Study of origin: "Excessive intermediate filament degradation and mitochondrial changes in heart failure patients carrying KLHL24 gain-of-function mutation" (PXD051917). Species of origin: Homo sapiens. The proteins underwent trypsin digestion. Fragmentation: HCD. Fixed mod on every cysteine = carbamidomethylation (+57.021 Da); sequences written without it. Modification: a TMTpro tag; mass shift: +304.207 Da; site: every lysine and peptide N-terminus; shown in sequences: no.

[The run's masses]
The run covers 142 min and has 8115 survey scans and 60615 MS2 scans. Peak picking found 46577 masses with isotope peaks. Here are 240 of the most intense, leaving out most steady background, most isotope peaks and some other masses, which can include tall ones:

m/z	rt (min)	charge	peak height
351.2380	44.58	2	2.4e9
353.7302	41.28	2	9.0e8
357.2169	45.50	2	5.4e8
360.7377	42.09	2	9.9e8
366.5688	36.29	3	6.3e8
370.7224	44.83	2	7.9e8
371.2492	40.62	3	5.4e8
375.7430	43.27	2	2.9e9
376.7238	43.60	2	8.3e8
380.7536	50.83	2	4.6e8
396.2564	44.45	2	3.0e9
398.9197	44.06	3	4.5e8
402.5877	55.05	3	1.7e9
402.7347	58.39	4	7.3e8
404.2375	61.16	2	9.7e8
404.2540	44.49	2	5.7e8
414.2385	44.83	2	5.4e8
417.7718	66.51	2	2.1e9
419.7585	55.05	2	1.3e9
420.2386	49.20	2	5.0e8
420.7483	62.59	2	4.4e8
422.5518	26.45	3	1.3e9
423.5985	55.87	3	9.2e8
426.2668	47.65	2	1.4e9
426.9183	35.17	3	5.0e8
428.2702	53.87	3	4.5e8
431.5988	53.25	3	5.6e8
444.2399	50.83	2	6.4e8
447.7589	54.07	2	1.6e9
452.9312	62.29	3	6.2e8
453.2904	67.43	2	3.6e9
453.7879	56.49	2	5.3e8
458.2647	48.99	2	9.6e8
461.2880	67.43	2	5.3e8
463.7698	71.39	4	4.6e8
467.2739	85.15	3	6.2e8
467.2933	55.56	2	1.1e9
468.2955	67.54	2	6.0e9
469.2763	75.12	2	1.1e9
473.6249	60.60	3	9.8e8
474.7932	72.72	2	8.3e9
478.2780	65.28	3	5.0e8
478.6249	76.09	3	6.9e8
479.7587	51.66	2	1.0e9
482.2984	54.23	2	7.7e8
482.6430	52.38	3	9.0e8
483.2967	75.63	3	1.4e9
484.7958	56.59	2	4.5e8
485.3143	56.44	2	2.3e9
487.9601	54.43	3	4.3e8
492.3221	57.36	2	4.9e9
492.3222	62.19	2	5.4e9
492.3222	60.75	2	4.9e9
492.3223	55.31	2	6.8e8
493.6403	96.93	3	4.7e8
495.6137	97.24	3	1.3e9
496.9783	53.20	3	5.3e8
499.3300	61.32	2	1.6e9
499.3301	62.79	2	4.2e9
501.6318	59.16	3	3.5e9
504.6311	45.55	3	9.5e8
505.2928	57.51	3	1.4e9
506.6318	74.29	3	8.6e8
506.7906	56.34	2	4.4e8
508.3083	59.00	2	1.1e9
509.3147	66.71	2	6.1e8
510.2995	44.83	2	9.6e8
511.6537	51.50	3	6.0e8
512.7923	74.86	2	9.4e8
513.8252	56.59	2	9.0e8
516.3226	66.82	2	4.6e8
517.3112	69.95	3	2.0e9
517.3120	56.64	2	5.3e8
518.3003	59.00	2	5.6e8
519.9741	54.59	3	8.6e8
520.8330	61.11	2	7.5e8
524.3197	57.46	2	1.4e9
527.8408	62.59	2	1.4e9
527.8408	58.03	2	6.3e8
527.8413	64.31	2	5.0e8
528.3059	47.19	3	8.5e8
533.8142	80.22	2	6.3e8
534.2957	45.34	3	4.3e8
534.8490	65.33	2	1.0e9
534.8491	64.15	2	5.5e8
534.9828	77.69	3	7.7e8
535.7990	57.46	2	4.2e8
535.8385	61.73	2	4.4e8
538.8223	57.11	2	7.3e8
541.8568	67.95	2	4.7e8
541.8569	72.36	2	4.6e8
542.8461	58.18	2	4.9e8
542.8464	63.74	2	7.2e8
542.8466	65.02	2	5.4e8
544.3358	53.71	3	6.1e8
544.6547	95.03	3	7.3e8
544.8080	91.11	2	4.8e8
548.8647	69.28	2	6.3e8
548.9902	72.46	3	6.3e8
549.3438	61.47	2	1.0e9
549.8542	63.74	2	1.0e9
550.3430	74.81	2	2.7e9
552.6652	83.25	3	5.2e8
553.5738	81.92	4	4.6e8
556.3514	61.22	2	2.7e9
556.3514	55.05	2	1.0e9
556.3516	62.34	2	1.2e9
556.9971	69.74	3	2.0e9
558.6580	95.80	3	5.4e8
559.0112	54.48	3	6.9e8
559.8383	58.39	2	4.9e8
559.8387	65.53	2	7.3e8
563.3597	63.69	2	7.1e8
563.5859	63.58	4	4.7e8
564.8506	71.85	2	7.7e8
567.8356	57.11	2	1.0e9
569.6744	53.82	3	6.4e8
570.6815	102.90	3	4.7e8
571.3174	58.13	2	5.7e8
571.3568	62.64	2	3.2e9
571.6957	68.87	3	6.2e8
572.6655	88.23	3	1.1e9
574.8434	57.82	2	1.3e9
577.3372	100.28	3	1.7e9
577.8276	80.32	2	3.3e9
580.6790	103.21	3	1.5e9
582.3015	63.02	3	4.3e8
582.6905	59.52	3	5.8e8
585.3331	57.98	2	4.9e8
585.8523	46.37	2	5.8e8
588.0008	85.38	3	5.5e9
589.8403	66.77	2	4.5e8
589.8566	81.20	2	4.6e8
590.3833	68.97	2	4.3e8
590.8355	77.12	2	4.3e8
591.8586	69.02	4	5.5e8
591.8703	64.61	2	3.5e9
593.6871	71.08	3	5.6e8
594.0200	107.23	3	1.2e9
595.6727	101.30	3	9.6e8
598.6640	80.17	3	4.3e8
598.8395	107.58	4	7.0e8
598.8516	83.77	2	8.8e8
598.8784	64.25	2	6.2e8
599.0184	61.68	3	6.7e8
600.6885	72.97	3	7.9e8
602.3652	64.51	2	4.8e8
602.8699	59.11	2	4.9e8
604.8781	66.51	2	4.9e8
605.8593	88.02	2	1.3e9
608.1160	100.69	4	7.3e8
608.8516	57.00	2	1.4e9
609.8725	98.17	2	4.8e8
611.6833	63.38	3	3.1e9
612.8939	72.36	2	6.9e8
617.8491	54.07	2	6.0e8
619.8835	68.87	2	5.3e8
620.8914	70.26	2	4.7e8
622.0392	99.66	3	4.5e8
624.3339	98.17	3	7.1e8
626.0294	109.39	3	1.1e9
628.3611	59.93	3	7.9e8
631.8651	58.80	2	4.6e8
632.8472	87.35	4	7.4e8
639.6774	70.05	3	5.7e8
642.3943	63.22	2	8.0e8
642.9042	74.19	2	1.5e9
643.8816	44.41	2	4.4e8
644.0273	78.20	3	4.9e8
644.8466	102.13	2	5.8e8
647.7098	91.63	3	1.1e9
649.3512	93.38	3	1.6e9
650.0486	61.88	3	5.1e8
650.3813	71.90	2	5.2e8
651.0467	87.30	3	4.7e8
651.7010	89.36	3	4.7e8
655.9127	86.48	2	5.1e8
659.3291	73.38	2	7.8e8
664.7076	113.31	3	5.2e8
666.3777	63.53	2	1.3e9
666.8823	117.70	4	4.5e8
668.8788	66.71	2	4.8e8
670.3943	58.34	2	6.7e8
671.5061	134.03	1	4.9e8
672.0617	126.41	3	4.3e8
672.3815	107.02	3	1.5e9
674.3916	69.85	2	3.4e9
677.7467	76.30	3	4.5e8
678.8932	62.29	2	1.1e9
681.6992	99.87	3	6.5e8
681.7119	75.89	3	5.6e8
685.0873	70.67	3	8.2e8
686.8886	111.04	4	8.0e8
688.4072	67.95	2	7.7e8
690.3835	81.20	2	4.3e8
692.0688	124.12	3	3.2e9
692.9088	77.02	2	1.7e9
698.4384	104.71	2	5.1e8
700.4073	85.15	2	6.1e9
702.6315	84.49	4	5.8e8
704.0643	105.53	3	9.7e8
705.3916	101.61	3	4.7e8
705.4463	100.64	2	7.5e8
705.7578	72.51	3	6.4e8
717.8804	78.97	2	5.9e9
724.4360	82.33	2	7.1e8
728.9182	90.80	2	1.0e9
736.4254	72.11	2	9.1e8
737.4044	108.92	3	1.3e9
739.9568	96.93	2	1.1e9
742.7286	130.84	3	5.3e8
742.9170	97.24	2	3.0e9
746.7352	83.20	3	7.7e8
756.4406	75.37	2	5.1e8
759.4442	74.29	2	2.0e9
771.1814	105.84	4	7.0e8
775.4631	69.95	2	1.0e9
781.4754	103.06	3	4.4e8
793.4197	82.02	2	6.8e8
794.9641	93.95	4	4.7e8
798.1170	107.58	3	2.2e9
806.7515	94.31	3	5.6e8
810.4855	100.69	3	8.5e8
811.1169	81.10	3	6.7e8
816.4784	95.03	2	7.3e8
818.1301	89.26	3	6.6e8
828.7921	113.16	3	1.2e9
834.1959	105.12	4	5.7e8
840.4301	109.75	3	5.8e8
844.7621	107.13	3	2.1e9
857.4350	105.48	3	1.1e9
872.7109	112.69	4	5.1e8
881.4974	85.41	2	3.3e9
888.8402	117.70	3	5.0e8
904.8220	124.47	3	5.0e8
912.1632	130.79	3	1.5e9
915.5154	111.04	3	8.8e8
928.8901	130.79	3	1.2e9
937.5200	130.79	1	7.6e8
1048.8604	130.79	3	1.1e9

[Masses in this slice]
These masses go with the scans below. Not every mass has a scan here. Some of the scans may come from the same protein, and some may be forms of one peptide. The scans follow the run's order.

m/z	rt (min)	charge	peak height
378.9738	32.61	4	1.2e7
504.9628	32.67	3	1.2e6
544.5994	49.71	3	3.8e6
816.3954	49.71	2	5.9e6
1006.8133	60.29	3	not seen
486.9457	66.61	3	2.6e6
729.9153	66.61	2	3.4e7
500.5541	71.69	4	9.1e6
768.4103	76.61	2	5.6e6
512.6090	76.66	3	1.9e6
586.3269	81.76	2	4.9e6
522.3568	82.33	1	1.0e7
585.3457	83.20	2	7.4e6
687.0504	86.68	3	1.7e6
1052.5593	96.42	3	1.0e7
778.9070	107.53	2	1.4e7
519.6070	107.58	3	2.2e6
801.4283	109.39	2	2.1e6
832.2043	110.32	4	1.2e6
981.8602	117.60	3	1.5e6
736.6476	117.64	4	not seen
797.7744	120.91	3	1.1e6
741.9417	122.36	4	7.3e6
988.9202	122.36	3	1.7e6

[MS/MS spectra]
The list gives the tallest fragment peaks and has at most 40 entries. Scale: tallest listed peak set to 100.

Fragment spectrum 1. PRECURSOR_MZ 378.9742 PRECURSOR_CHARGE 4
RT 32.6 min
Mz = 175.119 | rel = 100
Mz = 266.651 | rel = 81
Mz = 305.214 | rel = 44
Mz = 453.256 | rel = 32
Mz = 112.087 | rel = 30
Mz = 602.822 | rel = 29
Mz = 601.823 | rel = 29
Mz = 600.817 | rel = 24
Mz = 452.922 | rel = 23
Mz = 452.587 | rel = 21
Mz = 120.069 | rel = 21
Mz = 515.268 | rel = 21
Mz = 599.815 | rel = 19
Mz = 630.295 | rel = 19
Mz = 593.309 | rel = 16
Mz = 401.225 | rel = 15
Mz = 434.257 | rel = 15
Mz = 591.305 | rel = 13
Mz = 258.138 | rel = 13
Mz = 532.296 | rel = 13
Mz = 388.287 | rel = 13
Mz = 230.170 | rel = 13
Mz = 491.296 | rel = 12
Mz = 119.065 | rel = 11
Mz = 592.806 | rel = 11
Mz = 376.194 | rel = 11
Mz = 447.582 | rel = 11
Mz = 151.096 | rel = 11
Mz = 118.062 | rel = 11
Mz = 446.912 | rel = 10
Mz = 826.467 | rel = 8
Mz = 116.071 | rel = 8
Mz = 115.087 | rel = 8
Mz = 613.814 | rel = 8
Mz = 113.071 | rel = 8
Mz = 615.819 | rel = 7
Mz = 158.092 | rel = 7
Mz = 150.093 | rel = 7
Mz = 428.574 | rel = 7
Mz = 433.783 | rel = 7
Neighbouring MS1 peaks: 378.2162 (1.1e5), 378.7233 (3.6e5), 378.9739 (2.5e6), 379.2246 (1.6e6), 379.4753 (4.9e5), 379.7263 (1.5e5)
Top hit: EKDNSRR
Confidence in the match: 99%
Annotated peaks: y1 at 175.119 | y4 at 532.296 | y4++ at 266.651 | b1 at 434.257 | b2++ at 433.783 | b3++ at 491.296 | y1-NH3 at 158.092 | y3-NH3 at 401.225 | y4-NH3 at 515.268 | y4-NH3++ at 258.138 | y5-NH3 at 630.295 | Imm-R-NH3 at 112.087 | tag ion at 305.214

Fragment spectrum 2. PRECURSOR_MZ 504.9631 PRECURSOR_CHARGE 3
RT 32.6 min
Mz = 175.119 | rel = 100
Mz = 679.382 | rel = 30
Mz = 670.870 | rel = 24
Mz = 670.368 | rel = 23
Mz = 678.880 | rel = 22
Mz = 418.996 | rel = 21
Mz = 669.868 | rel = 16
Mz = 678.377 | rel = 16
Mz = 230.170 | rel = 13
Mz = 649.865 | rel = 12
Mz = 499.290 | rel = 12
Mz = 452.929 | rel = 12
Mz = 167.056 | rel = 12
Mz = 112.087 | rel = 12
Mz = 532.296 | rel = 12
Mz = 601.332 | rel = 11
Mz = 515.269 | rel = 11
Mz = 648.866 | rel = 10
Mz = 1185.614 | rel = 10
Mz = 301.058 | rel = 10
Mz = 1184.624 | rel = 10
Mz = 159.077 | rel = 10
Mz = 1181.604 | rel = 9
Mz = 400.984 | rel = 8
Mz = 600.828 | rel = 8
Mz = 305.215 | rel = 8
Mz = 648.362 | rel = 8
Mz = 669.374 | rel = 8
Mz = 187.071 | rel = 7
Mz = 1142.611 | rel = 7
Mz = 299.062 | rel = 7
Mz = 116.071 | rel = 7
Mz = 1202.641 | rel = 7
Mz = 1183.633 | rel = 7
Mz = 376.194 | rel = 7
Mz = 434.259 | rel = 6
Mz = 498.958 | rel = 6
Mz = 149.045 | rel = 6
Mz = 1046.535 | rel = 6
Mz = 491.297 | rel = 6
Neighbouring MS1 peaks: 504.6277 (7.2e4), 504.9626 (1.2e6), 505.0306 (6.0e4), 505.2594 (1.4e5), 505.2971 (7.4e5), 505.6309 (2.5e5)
Same neutral mass as scan 1, in a different charge state and at about the same time. Shared peaks include scan 1's b1, b3++, y1 and y4.
Top hit: EKDNSRR
Confidence in the match: 95%
Annotated peaks: y1 at 175.119 | y4 at 532.296 | b1 at 434.259 | b3++ at 491.297 | y4-NH3 at 515.269 | precursor-H2O+++ at 498.958 | precursor-NH3+++ at 499.290 | Imm-R-NH3 at 112.087 | tag ion at 305.215

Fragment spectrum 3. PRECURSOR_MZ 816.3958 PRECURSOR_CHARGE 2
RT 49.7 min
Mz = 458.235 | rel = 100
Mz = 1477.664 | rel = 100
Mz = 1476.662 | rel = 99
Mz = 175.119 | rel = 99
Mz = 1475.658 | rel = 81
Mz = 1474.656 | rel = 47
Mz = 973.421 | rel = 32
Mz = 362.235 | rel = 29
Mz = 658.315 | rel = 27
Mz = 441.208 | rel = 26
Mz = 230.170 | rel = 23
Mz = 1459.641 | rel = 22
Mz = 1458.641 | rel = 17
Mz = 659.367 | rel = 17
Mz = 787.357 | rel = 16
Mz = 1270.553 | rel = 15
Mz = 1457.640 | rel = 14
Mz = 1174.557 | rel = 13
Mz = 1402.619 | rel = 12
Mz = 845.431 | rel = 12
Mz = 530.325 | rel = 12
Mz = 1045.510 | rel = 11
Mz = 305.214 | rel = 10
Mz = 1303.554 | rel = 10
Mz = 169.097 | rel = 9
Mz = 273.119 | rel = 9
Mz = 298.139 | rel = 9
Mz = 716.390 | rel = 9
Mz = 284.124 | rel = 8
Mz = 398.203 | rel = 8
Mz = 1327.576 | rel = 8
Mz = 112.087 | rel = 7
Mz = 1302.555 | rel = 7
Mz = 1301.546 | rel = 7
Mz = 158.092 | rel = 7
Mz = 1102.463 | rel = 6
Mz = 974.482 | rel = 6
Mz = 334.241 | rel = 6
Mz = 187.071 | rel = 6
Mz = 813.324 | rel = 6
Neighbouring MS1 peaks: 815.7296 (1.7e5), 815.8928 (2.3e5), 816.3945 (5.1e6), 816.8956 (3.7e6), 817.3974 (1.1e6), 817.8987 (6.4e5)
Top hit: GPAEGEEAEPADR
Confidence in the match: 99%
Annotated peaks: y1 at 175.119 | y4 at 458.235 | y6 at 658.315 | y7 at 787.357 | y9 at 973.421 | y10 at 1102.463 | y12 at 1270.553 | b1 at 362.235 | b3 at 530.325 | b4 at 659.367 | b5 at 716.390 | b6 at 845.431 | b7 at 974.482 | b8 at 1045.510 | b9 at 1174.557 | y1-NH3 at 158.092 | y2-NH3 at 273.119 | y4-NH3 at 441.208 | a1 at 334.241 | PA internal at 169.097 | EG internal at 187.071 | PAD internal at 284.124 | PAE internal at 298.139 | Imm-R-NH3 at 112.087 | tag ion at 305.214

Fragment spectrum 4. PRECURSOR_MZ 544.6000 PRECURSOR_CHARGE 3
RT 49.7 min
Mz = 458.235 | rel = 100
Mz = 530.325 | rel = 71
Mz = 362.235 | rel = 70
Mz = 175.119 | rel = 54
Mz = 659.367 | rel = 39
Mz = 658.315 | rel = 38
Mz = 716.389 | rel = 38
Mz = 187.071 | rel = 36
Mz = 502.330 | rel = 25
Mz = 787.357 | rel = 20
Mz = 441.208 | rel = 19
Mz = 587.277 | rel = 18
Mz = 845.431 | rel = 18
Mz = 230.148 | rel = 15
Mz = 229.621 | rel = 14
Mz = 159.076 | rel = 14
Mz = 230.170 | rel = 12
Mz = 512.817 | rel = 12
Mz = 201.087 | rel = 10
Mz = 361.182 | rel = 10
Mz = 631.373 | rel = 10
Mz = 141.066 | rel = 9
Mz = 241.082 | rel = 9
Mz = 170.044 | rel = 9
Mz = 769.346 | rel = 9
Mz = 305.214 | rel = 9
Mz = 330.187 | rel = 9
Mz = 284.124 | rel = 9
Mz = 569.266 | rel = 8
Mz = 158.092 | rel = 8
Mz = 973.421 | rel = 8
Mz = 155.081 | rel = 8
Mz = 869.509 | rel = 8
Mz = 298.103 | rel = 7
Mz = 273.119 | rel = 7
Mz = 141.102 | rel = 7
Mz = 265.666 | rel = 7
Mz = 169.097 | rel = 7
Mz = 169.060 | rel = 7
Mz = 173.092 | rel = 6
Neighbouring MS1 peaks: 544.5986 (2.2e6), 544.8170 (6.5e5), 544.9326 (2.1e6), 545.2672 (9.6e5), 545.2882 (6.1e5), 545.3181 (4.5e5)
Same neutral mass as scan 3, in a different charge state and at about the same time. Shared peaks include scan 3's b4, b5, b6, y1, y4, y6, y7 and y9.
Top hit: GPAEGEEAEPADR
Confidence in the match: 99%
Annotated peaks: y1 at 175.119 | y3 at 361.182 | y4 at 458.235 | y4++ at 229.621 | y5 at 587.277 | y6 at 658.315 | y7 at 787.357 | y9 at 973.421 | b1 at 362.235 | b3 at 530.325 | b4 at 659.367 | b5 at 716.389 | b6 at 845.431 | y1-NH3 at 158.092 | y2-NH3 at 273.119 | y4-NH3 at 441.208 | y5-H2O at 569.266 | y7-H2O at 769.346 | a3 at 502.330 | a4 at 631.373 | PA-CO internal at 141.102 | EG-CO internal at 159.076 | EG-H2O internal at 169.060 | PA internal at 169.097 | AE-CO internal at 173.092 | EG internal at 187.071 | AE internal at 201.087 | PAD internal at 284.124 | tag ion at 305.214

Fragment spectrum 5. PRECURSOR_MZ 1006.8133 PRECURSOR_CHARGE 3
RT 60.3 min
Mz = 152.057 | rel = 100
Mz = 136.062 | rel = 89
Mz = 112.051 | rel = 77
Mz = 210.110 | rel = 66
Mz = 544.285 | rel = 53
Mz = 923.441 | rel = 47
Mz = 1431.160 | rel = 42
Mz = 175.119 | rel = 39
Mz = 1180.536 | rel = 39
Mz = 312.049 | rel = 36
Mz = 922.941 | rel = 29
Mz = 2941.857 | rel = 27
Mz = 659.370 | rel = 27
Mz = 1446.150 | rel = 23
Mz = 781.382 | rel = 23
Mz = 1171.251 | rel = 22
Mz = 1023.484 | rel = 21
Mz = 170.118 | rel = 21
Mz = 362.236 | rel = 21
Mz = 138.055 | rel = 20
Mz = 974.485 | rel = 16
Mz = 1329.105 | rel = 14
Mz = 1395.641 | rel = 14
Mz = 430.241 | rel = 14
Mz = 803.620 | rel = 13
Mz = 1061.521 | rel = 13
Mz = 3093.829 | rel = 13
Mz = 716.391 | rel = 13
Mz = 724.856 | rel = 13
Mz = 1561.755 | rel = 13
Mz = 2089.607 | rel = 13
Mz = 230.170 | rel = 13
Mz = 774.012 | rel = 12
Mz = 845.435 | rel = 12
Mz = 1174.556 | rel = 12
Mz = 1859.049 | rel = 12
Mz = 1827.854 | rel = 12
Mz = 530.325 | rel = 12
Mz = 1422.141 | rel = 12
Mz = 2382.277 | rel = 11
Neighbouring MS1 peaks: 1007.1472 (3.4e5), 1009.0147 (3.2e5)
Compared with scan 4, this peptide measures about 1386.64 Da heavier. Shared peaks include that scan's b1, b3, b4, b5, b6 and y1. Moved by the same mass, divided by the ion's charge: that scan's y4++ to 922.941 (y18++ here).
Top hit: GPAEGEEAEPADRSQESSTLEGGPSAR
Confidence in the match: 90%
Annotated peaks: y1 at 175.119 | y4 at 430.241 | y6 at 544.285 | y11 at 1061.521 | y15 at 1561.755 | y15++ at 781.382 | y18++ at 922.941 | y23++ at 1180.536 | y26++ at 1329.105 | b1 at 362.236 | b3 at 530.325 | b4 at 659.370 | b5 at 716.391 | b6 at 845.435 | b7 at 974.485 | b9 at 1174.556 | y18-NH3 at 1827.854 | y18++ M+1 at 923.441

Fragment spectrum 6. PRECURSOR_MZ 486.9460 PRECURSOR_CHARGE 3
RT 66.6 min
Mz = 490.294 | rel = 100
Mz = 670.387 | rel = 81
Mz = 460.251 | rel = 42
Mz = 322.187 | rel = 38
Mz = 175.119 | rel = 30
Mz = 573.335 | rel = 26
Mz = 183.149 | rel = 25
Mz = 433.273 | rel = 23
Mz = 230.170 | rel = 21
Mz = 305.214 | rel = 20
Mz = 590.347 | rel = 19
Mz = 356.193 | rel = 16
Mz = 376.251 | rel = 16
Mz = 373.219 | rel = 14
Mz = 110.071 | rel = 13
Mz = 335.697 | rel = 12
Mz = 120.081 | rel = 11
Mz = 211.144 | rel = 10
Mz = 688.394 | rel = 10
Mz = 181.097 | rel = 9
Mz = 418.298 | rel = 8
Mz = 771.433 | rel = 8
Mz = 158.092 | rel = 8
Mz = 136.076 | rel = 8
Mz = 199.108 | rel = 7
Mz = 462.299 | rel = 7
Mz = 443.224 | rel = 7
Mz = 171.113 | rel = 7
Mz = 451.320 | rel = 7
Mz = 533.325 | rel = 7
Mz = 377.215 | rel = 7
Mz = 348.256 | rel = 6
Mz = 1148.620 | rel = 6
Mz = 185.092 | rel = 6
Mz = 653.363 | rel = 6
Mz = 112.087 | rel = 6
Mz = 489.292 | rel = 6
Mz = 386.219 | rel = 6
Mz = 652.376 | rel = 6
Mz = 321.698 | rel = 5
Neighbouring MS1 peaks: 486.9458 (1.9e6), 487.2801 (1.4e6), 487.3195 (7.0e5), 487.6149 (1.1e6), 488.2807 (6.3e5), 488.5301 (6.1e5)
Top hit: AGGPTTPLSPTR
Confidence in the match: 99%
Annotated peaks: y1 at 175.119 | y3 at 373.219 | y4 at 460.251 | y5 at 573.335 | y6 at 670.387 | y6++ at 335.697 | y7 at 771.433 | y7++ at 386.219 | b1 at 376.251 | b2 at 433.273 | b3 at 490.294 | b5 at 688.394 | y1-NH3 at 158.092 | y3-NH3 at 356.193 | y4-NH3 at 443.224 | y6-H2O at 652.376 | y6-NH3 at 653.363 | y7-H2O++ at 377.215 | a1 at 348.256 | a3 at 462.299 | PT-CO internal at 171.113 | PT-H2O internal at 181.097 | PL-CO internal at 183.149 | SP internal at 185.092 | PT internal at 199.108 | PL internal at 211.144 | Imm-R-NH3 at 112.087 | tag ion at 305.214

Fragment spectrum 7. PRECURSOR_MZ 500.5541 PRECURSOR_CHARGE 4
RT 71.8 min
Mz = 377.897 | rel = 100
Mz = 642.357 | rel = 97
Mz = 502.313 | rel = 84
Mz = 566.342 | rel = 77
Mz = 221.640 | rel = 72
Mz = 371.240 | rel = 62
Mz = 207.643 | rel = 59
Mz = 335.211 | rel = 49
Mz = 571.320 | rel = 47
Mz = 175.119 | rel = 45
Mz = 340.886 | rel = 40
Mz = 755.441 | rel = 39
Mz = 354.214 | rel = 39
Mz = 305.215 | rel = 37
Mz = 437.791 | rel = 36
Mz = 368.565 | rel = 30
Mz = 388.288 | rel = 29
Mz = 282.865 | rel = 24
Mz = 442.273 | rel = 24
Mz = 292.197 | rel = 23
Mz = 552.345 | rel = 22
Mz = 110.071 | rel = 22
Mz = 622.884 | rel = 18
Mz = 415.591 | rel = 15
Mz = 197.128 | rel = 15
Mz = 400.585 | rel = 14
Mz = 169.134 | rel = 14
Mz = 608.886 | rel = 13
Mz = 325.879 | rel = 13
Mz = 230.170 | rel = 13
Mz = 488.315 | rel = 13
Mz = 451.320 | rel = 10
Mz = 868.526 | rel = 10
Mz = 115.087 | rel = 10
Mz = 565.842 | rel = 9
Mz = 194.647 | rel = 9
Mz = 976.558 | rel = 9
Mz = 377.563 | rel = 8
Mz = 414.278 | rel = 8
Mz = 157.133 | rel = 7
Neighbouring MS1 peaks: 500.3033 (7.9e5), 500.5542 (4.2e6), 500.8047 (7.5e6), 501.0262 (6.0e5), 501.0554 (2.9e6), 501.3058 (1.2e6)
Top hit: HKEQLLAAEPVR
Confidence in the match: 99%
Annotated peaks: y1 at 175.119 | y3 at 371.240 | y5 at 571.320 | y6 at 642.357 | y7 at 755.441 | y8 at 868.526 | b1 at 442.273 | b1++ at 221.640 | b2++ at 437.791 | b2+++ at 292.197 | b3++ at 502.313 | b3+++ at 335.211 | b4++ at 566.342 | b4+++ at 377.897 | b5++ at 622.884 | b5+++ at 415.591 | y3-NH3 at 354.214 | a1 at 414.278 | PV-CO internal at 169.134 | PV internal at 197.128 | Imm-H at 110.071 | tag ion at 305.215

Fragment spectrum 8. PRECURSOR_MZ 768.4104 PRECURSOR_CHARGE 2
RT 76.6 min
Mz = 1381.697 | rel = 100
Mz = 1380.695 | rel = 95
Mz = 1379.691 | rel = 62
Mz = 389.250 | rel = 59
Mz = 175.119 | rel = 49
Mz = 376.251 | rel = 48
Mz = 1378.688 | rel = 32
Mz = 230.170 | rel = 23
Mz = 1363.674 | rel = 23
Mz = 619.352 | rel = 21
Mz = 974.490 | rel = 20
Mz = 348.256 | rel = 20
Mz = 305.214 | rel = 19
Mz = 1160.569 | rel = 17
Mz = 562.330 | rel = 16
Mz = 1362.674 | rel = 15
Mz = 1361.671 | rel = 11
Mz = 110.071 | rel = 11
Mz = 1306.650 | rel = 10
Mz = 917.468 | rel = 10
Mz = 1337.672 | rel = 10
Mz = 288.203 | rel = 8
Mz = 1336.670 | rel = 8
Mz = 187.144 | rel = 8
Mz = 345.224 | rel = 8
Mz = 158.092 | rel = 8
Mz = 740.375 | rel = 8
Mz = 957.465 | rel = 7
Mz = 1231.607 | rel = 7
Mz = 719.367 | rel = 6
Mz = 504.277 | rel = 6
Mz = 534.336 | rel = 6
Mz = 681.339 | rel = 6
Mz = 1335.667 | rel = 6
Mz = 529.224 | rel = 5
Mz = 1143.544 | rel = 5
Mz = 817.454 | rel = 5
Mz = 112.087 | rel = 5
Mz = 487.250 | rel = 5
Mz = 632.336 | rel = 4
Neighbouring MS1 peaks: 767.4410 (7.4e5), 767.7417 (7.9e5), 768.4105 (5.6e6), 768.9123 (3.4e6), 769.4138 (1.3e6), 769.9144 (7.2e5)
Top hit: AWGPTSQDTIR
Confidence in the match: 99%
Annotated peaks: y1 at 175.119 | y2 at 288.203 | y3 at 389.250 | y4 at 504.277 | y5 at 632.336 | y6 at 719.367 | y8 at 917.468 | y9 at 974.490 | y10 at 1160.569 | b1 at 376.251 | b2 at 562.330 | b3 at 619.352 | b5 at 817.454 | y1-NH3 at 158.092 | y4-NH3 at 487.250 | y9-NH3 at 957.465 | y10-NH3 at 1143.544 | a1 at 348.256 | a2 at 534.336 | PTSQD internal at 529.224 | Imm-R-NH3 at 112.087 | tag ion at 305.214

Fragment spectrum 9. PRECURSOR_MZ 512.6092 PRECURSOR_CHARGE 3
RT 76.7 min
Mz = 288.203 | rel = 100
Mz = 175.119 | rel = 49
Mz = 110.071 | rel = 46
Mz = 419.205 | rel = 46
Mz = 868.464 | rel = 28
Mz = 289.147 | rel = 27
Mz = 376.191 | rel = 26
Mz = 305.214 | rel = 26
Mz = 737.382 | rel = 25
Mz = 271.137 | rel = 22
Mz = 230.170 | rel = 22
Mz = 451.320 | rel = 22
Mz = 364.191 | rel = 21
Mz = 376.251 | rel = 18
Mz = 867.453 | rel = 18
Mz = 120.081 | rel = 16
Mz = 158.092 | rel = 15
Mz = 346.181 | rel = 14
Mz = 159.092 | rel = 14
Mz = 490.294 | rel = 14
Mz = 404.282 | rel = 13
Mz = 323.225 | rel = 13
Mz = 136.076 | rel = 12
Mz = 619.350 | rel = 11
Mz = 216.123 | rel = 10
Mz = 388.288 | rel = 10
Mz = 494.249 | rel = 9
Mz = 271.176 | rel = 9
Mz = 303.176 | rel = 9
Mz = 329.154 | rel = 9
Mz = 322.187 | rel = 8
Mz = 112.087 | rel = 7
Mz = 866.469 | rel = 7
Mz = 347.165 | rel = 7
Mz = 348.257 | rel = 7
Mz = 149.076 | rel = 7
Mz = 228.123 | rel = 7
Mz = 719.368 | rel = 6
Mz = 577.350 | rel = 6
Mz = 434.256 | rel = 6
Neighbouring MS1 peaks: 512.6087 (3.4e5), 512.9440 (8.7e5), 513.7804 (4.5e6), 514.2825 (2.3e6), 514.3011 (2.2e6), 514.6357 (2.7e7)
Same neutral mass as scan 8, at another charge and at about the same time. Shared peaks include that scan's b1, b3, y1, y2 and y6.
Top hit: AWGPTSQDTIR
Confidence in the match: 98%
Annotated peaks: y1 at 175.119 | y2 at 288.203 | y6 at 719.368 | b1 at 376.251 | b3 at 619.350 | y1-NH3 at 158.092 | y2-NH3 at 271.176 | a1 at 348.257 | Imm-R-NH3 at 112.087 | Imm-W at 159.092 | tag ion at 305.214

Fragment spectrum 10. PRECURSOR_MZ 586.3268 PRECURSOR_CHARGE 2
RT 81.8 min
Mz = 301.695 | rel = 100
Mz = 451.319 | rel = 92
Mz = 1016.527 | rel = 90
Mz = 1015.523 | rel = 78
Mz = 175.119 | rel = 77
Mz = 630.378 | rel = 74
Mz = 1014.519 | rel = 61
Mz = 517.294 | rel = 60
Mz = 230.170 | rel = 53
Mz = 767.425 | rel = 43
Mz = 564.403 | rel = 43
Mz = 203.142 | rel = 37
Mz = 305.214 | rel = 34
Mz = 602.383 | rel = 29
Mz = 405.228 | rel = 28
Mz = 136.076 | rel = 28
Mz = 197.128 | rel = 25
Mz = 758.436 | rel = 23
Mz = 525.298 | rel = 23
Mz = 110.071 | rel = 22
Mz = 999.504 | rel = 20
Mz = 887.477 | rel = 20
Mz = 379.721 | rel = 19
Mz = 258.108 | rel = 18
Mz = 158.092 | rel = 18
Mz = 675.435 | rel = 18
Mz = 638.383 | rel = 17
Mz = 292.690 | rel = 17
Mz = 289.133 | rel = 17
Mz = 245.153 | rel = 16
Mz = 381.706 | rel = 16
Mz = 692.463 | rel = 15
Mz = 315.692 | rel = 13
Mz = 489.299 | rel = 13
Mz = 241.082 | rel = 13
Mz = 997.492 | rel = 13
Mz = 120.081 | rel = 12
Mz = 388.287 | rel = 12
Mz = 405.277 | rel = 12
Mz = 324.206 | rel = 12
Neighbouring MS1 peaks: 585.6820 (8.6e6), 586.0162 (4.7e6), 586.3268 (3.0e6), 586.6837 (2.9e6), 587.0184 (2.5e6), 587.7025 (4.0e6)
Top hit: GYIEVMR
Confidence in the match: 90%
Annotated peaks: y1 at 175.119 | y3 at 405.228 | b2 at 525.298 | b3 at 638.383 | b4 at 767.425 | y1-NH3 at 158.092 | y2-NH3 at 289.133 | Imm-Y at 136.076 | tag ion at 305.214

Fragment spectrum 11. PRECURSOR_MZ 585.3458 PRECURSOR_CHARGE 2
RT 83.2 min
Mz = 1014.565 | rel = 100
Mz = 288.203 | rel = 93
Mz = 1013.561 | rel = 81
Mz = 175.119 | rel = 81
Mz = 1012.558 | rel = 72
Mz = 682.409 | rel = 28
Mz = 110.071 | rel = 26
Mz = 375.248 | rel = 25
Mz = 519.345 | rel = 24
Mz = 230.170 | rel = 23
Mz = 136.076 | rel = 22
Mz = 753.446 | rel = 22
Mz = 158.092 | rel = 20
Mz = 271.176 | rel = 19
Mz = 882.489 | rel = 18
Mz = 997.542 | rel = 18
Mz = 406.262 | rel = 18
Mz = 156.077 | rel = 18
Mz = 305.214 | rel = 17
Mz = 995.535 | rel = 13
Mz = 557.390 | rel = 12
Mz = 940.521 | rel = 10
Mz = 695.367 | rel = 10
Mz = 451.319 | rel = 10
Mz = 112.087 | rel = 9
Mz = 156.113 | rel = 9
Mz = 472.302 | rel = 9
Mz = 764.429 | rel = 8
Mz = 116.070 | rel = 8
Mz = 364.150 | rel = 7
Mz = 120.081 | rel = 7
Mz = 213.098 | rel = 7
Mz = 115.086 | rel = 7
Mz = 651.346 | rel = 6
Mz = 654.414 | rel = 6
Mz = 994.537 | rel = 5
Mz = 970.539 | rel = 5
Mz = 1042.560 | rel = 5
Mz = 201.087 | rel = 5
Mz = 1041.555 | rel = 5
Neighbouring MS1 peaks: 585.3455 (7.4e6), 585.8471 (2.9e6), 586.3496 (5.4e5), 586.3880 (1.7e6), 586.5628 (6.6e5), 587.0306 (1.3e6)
Top hit: TLYAELR
Confidence in the match: 99%
Annotated peaks: y1 at 175.119 | y2 at 288.203 | y5 at 651.346 | y6 at 764.429 | b1 at 406.262 | b2 at 519.345 | b3 at 682.409 | b4 at 753.446 | b5 at 882.489 | y1-NH3 at 158.092 | y2-NH3 at 271.176 | a3 at 654.414 | AE internal at 201.087 | YAE internal at 364.150 | Imm-R-NH3 at 112.087 | Imm-Y at 136.076 | tag ion at 305.214

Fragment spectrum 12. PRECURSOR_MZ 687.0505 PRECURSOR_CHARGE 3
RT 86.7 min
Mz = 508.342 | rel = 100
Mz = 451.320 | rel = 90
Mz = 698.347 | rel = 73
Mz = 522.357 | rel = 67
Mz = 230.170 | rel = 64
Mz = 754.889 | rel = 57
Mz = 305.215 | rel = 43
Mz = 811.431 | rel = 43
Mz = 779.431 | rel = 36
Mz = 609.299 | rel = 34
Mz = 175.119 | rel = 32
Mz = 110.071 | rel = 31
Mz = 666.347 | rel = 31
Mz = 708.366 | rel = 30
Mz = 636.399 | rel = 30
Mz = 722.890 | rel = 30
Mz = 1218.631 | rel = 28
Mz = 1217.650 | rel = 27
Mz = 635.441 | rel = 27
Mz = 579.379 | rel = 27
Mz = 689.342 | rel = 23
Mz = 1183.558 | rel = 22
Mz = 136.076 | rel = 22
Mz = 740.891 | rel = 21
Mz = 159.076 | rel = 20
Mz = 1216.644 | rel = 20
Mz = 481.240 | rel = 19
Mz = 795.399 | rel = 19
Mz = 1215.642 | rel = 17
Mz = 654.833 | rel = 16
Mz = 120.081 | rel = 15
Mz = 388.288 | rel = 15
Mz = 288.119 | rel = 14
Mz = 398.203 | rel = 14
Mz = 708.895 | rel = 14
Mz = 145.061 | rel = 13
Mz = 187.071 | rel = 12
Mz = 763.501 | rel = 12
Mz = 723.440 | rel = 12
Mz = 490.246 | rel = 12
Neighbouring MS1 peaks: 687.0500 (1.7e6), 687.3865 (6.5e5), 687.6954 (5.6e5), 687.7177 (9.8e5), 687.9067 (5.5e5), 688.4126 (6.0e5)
Top hit: GSCVSTTEGIQLAK
Confidence in the match: 99%
Annotated peaks: y1 at 451.320 | y2 at 522.357 | y3 at 635.441 | y4 at 763.501 | b3 at 609.299 | b4 at 708.366 | b5 at 795.399 | b9 at 1183.558 | TEG internal at 288.119 | tag ion at 305.215

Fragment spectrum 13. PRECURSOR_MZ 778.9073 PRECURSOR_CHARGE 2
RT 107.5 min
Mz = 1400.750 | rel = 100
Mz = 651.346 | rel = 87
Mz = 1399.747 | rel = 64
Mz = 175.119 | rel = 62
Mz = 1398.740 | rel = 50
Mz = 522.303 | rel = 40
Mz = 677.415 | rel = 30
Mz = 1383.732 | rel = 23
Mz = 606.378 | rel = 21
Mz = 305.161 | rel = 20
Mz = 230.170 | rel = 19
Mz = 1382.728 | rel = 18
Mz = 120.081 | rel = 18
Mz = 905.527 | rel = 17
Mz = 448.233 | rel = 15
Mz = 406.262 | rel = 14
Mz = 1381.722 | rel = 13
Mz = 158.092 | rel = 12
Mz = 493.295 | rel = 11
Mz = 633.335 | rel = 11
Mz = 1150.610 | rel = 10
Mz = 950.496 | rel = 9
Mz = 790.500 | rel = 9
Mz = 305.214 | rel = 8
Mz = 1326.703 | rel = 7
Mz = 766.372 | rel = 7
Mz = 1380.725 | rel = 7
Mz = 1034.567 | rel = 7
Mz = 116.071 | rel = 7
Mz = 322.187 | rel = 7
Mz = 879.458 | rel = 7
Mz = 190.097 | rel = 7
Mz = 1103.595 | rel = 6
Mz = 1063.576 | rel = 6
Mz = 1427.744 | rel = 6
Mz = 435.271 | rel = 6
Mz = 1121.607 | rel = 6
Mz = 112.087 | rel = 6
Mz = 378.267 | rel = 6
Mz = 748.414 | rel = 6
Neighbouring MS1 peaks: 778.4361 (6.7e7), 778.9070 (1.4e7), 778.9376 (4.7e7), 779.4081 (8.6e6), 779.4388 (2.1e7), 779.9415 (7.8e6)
Top hit: NLSEVFDCIR
Confidence in the match: 90%
Annotated peaks: y1 at 175.119 | y3 at 448.233 | b4 at 748.414 | y1-NH3 at 158.092 | Imm-R-NH3 at 112.087 | Imm-F at 120.081 | tag ion at 305.214
Further peaks fit a co-eluting peptide: TSLALDESLFR (2+, m/z 778.44): y2 at 322.187 | y3 at 435.271 | b2 at 493.295 | y4 at 522.303 | b3 at 606.378 | y5 at 651.346 | b4 at 677.415 | y6 at 766.372 | b5 at 790.500 | y7 at 879.458 | b6 at 905.527 | y8 at 950.496 | b7 at 1034.567 | y9 at 1063.576 | b8 at 1121.607 | y10 at 1150.610

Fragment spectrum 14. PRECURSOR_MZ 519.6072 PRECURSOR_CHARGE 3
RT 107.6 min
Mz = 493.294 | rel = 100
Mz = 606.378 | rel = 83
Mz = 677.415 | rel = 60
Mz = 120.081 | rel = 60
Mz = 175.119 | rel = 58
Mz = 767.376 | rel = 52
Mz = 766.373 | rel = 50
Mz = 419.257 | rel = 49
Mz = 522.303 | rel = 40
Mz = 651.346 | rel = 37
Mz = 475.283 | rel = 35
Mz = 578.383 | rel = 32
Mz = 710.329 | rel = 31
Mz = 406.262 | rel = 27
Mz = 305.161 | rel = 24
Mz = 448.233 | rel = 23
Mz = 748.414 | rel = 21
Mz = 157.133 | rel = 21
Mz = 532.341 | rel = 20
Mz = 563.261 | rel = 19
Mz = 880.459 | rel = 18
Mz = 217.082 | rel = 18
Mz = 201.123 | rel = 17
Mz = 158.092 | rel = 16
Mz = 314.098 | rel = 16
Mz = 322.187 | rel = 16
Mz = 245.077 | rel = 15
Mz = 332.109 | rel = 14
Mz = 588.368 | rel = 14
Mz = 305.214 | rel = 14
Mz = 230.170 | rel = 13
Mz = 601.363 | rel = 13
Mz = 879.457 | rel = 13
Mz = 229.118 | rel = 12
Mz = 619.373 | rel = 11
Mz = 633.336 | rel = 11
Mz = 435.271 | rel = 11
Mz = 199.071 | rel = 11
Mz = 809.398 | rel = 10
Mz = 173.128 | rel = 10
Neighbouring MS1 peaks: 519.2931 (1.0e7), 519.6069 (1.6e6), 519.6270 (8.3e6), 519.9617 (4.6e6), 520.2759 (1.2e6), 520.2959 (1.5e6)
Same neutral mass as scan 13, in a different charge state and at about the same time. The peaks in common include scan 13's b4, y1 and y3.
Top hit: NLSEVFDCIR
Confidence in the match: 99%
Annotated peaks: y1 at 175.119 | y3 at 448.233 | y4 at 563.261 | y5 at 710.329 | y6 at 809.398 | b1 at 419.257 | b2 at 532.341 | b3 at 619.373 | b4 at 748.414 | y1-NH3 at 158.092 | b3-H2O at 601.363 | Imm-F at 120.081 | tag ion at 305.214
Further peaks fit a co-eluting peptide: TSLALDESLFR (3+, m/z 519.29): y2 at 322.187 | y3 at 435.271 | b2 at 493.294 | y4 at 522.303 | b3 at 606.378 | y5 at 651.346 | b4 at 677.415 | y6 at 766.373 | y7 at 879.457

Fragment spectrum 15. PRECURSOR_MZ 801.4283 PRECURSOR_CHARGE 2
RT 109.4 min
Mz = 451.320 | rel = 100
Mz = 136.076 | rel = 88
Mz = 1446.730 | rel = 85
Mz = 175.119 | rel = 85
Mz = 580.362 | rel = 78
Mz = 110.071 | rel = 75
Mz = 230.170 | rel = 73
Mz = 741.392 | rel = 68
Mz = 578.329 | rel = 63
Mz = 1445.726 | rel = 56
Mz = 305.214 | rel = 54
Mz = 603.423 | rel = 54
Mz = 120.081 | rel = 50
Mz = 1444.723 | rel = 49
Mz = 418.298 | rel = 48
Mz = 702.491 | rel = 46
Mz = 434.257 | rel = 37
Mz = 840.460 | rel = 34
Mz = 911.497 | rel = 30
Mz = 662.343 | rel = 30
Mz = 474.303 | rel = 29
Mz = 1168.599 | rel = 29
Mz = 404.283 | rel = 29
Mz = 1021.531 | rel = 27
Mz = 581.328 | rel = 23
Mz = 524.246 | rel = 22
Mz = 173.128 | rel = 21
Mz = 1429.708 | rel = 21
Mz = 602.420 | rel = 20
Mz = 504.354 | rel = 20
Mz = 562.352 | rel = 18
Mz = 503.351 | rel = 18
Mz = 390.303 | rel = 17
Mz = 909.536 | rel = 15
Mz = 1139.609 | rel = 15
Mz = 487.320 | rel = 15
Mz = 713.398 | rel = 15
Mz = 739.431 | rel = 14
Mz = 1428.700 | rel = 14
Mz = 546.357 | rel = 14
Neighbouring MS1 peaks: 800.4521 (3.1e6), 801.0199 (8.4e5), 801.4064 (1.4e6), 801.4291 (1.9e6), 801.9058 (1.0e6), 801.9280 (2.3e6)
Top hit: EFPSSFESLVR
Confidence in the match: 90%
Annotated peaks: y1 at 175.119 | y4 at 474.303 | y9 at 1021.531 | y10 at 1168.599 | b1 at 434.257 | b2 at 581.328 | Imm-F at 120.081 | tag ion at 305.214

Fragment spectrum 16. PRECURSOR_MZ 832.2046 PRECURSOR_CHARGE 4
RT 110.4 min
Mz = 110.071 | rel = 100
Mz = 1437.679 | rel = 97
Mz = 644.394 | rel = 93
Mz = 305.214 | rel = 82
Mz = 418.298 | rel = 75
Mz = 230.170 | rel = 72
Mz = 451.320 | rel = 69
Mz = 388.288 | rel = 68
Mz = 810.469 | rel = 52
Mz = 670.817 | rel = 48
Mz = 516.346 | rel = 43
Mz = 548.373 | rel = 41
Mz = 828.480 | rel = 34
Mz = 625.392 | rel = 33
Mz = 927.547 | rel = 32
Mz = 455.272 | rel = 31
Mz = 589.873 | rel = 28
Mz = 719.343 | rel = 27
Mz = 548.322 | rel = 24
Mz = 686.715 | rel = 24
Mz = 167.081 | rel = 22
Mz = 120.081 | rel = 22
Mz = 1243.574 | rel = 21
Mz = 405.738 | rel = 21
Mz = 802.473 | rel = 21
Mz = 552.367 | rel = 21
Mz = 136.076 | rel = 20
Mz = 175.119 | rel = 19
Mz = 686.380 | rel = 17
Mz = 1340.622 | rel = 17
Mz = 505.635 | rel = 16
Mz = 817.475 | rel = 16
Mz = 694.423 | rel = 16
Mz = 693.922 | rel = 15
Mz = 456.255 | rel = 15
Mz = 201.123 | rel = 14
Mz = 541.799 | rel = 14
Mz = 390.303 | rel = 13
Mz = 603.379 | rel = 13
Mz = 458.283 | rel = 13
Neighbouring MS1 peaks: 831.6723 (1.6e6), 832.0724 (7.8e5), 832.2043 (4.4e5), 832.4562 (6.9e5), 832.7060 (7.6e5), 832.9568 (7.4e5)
Top hit: LPEPSVLSEVTKPPPCLENSSPPSR
Confidence in the match: 90%
Annotated peaks: y1 at 175.119 | y4 at 456.255 | y11 at 1243.574 | y12 at 1340.622 | y12++ at 670.817 | y13 at 1437.679 | y13++ at 719.343 | b1 at 418.298 | b3 at 644.394 | b5 at 828.480 | b6 at 927.547 | b5-H2O at 810.469 | a1 at 390.303 | tag ion at 305.214

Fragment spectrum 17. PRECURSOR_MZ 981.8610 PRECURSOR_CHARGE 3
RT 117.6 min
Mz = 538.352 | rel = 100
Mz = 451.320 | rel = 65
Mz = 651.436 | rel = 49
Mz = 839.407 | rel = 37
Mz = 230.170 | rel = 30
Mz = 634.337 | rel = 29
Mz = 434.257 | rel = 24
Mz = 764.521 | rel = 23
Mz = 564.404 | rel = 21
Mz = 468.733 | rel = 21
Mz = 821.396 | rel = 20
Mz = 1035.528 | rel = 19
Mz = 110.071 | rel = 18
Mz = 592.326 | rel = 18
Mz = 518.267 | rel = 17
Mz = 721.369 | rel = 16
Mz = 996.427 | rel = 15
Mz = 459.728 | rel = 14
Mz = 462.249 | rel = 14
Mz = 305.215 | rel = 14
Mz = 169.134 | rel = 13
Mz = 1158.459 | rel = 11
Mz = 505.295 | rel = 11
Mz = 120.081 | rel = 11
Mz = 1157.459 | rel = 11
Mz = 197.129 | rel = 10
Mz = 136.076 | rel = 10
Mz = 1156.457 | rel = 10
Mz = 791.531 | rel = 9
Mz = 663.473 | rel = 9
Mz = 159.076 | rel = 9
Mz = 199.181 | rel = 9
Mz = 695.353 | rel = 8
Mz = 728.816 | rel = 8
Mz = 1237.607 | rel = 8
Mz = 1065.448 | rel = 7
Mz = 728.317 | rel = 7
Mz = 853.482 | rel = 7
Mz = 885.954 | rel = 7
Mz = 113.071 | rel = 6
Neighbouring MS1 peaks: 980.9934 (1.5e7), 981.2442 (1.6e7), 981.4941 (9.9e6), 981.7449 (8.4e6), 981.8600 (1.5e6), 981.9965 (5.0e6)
Top hit: STSDGSPVMAVMPGTTDTIQVLK
Confidence in the match: 90%
Annotated peaks: y1 at 451.320 | y2 at 564.404 | y3 at 663.473 | y4 at 791.531 | b4 at 695.353 | b6 at 839.407 | b8 at 1035.528 | b10 at 1237.607 | b6-H2O at 821.396 | tag ion at 305.215
Further peaks fit a co-eluting peptide: EAESCDCLQGFQLTHSLGGGTGSGMGTLLISK (4+, m/z 980.74): b2 at 505.295 | y2 at 538.352 | b3 at 634.337 | y3 at 651.436 | b4 at 721.369 | y4 at 764.521 | b6 at 996.427 | b7 at 1156.457

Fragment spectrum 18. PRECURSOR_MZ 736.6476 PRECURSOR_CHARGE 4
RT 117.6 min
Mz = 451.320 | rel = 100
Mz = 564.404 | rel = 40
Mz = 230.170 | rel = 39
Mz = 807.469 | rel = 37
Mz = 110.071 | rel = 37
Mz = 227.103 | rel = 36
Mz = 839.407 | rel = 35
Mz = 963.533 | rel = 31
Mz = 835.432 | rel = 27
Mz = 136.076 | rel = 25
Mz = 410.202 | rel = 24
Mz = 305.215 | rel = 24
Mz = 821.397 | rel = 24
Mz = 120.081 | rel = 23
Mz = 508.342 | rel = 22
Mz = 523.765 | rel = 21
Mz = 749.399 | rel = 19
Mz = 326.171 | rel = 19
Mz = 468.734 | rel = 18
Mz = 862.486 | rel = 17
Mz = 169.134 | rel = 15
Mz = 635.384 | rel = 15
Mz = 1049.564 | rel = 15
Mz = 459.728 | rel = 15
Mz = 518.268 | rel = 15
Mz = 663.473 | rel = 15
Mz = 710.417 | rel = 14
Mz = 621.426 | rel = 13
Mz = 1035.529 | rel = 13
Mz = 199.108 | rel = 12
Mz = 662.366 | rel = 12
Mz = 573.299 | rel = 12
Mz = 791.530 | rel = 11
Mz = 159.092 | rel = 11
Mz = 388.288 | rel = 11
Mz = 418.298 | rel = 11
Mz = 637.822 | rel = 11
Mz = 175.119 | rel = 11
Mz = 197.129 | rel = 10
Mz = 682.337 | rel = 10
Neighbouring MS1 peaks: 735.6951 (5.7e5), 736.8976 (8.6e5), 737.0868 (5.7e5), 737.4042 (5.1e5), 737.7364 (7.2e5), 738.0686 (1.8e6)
Same neutral mass as scan 17, in a different charge state and at about the same time. Shared peaks include that scan's b6, b8, y1, y2, y3 and y4.
Top hit: STSDGSPVMAVMPGTTDTIQVLK
Confidence in the match: 90%
Annotated peaks: y1 at 451.320 | y2 at 564.404 | y3 at 663.473 | y4 at 791.530 | b6 at 839.407 | b8 at 1035.529 | b6-H2O at 821.397 | tag ion at 305.215

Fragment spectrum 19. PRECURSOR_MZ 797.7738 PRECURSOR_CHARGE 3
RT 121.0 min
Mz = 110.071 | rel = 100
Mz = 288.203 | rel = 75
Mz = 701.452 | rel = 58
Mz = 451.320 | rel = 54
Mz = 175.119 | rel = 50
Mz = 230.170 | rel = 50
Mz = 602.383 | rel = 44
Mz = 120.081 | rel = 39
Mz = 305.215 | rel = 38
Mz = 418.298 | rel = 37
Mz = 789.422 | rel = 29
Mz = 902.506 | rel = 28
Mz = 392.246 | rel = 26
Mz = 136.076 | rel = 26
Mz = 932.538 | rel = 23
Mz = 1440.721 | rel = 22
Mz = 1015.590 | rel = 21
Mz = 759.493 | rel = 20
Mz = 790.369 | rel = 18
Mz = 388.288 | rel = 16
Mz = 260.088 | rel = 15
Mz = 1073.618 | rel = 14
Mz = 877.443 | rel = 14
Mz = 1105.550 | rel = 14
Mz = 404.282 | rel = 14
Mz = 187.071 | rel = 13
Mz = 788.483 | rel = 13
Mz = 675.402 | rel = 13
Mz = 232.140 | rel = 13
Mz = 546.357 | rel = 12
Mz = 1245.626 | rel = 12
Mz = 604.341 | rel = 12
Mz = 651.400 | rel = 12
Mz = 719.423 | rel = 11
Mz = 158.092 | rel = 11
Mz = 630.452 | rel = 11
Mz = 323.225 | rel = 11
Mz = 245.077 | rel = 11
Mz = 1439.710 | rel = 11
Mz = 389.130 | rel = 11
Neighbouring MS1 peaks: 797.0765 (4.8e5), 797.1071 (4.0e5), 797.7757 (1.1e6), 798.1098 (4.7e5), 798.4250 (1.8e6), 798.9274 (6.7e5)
Top hit: SPLVSGDESSLLLNAASTVAR
Confidence in the match: 90%
Annotated peaks: y1 at 175.119 | y6 at 604.341 | y8 at 789.422 | y9 at 902.506 | y10 at 1015.590 | b1 at 392.246 | b3 at 602.383 | b4 at 701.452 | b5 at 788.483 | y1-NH3 at 158.092 | b10-H2O at 1245.626 | SGD internal at 260.088 | SGDE internal at 389.130 | tag ion at 305.215

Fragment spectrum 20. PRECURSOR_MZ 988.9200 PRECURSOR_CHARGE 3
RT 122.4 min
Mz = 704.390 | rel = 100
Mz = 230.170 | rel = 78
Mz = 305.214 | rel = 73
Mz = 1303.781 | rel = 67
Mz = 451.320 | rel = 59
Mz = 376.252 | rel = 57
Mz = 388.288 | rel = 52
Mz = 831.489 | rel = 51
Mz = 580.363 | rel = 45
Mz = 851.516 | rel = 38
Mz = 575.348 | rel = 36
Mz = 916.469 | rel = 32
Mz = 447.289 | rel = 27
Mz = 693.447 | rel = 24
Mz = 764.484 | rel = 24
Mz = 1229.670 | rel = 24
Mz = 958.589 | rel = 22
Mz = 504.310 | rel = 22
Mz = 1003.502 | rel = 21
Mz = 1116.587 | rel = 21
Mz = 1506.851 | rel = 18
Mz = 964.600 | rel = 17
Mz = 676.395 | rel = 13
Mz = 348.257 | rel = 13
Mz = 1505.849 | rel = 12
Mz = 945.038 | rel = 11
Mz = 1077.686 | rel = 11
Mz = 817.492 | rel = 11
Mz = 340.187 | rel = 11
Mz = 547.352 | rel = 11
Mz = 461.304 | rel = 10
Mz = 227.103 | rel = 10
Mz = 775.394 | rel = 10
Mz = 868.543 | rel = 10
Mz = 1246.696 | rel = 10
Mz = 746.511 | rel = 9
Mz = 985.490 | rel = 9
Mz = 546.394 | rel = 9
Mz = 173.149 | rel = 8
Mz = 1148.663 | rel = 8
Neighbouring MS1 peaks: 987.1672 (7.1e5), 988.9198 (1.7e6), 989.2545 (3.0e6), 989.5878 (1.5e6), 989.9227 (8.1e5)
Top hit: AAGAEPDSILKPELLSAIEK
Confidence in the match: 99%
Annotated peaks: y1 at 451.320 | y2 at 580.363 | y3 at 693.447 | y4 at 764.484 | y5 at 851.516 | y6 at 964.600 | y7 at 1077.686 | y9 at 1303.781 | y10++ at 868.543 | b1 at 376.252 | b2 at 447.289 | b3 at 504.310 | b4 at 575.348 | b5 at 704.390 | b7 at 916.469 | b8 at 1003.502 | b9 at 1116.587 | b10 at 1229.670 | b11++ at 831.489 | b8-H2O at 985.490 | a1 at 348.257 | a4 at 547.352 | a5 at 676.395 | EP internal at 227.103 | PEL internal at 340.187 | LK internal at 546.394 | SILK internal at 746.511 | PDSILK internal at 958.589 | tag ion at 305.214

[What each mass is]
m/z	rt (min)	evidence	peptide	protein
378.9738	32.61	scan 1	EKDNSRR	LMNB1
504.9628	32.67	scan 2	EKDNSRR	LMNB1
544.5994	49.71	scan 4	GPAEGEEAEPADR	PPP1R12C
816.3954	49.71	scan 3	GPAEGEEAEPADR	PPP1R12C
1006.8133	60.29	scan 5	GPAEGEEAEPADRSQESSTLEGGPSAR	PPP1R12C
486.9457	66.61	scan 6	AGGPTTPLSPTR	LMNB1
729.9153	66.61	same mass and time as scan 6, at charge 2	AGGPTTPLSPTR	LMNB1
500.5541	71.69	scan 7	HKEQLLAAEPVR	UBXN6
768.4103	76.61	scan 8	AWGPTSQDTIR	UBXN6
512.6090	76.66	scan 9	AWGPTSQDTIR	UBXN6
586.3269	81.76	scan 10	GYIEVMR	PPP1R12C
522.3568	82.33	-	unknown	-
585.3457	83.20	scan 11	TLYAELR	PPP1R12C
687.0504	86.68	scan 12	GSCVSTTEGIQLAK	RHOBTB3
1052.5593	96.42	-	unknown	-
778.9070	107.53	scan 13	NLSEVFDCIR	KLHL41
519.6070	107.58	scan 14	NLSEVFDCIR	KLHL41
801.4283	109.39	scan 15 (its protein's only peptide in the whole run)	EFPSSFESLVR	MOB2 (rests on one peptide)
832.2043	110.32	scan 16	LPEPSVLSEVTKPPPCLENSSPPSR	PPP1R12C
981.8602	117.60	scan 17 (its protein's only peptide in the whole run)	STSDGSPVMAVMPGTTDTIQVLK	DICER1 (rests on one peptide)
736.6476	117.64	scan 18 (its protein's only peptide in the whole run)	STSDGSPVMAVMPGTTDTIQVLK	DICER1 (rests on one peptide)
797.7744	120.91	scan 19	SPLVSGDESSLLLNAASTVAR	RHOBTB3
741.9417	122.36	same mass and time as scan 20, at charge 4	AAGAEPDSILKPELLSAIEK	UBXN6
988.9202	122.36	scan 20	AAGAEPDSILKPELLSAIEK	UBXN6

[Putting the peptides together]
- Scans 1, 2 and 6: 2 peptides of Lamin-B1 (LMNB1, P20700). These scans cover residues 15-26 and 331-337 of its 586 residues.
- Scans 3, 4, 5, 10, 11 and 16: 5 peptides of Protein phosphatase 1 regulatory subunit 12C (PPP1R12C, Q9BZL4). These scans cover residues 238-244, 479-503, 634-660 and 685-691 of its 782 residues.
- Scans 7, 8, 9 and 20: 3 peptides of UBX domain-containing protein 6 (UBXN6, Q9BZV1). These scans cover residues 70-80, 256-267 and 420-439 of its 441 residues.
- Scans 12 and 19: 2 peptides of Rho-related BTB domain-containing protein 3 (RHOBTB3, O94955). These scans cover residues 32-52 and 153-166 of its 611 residues.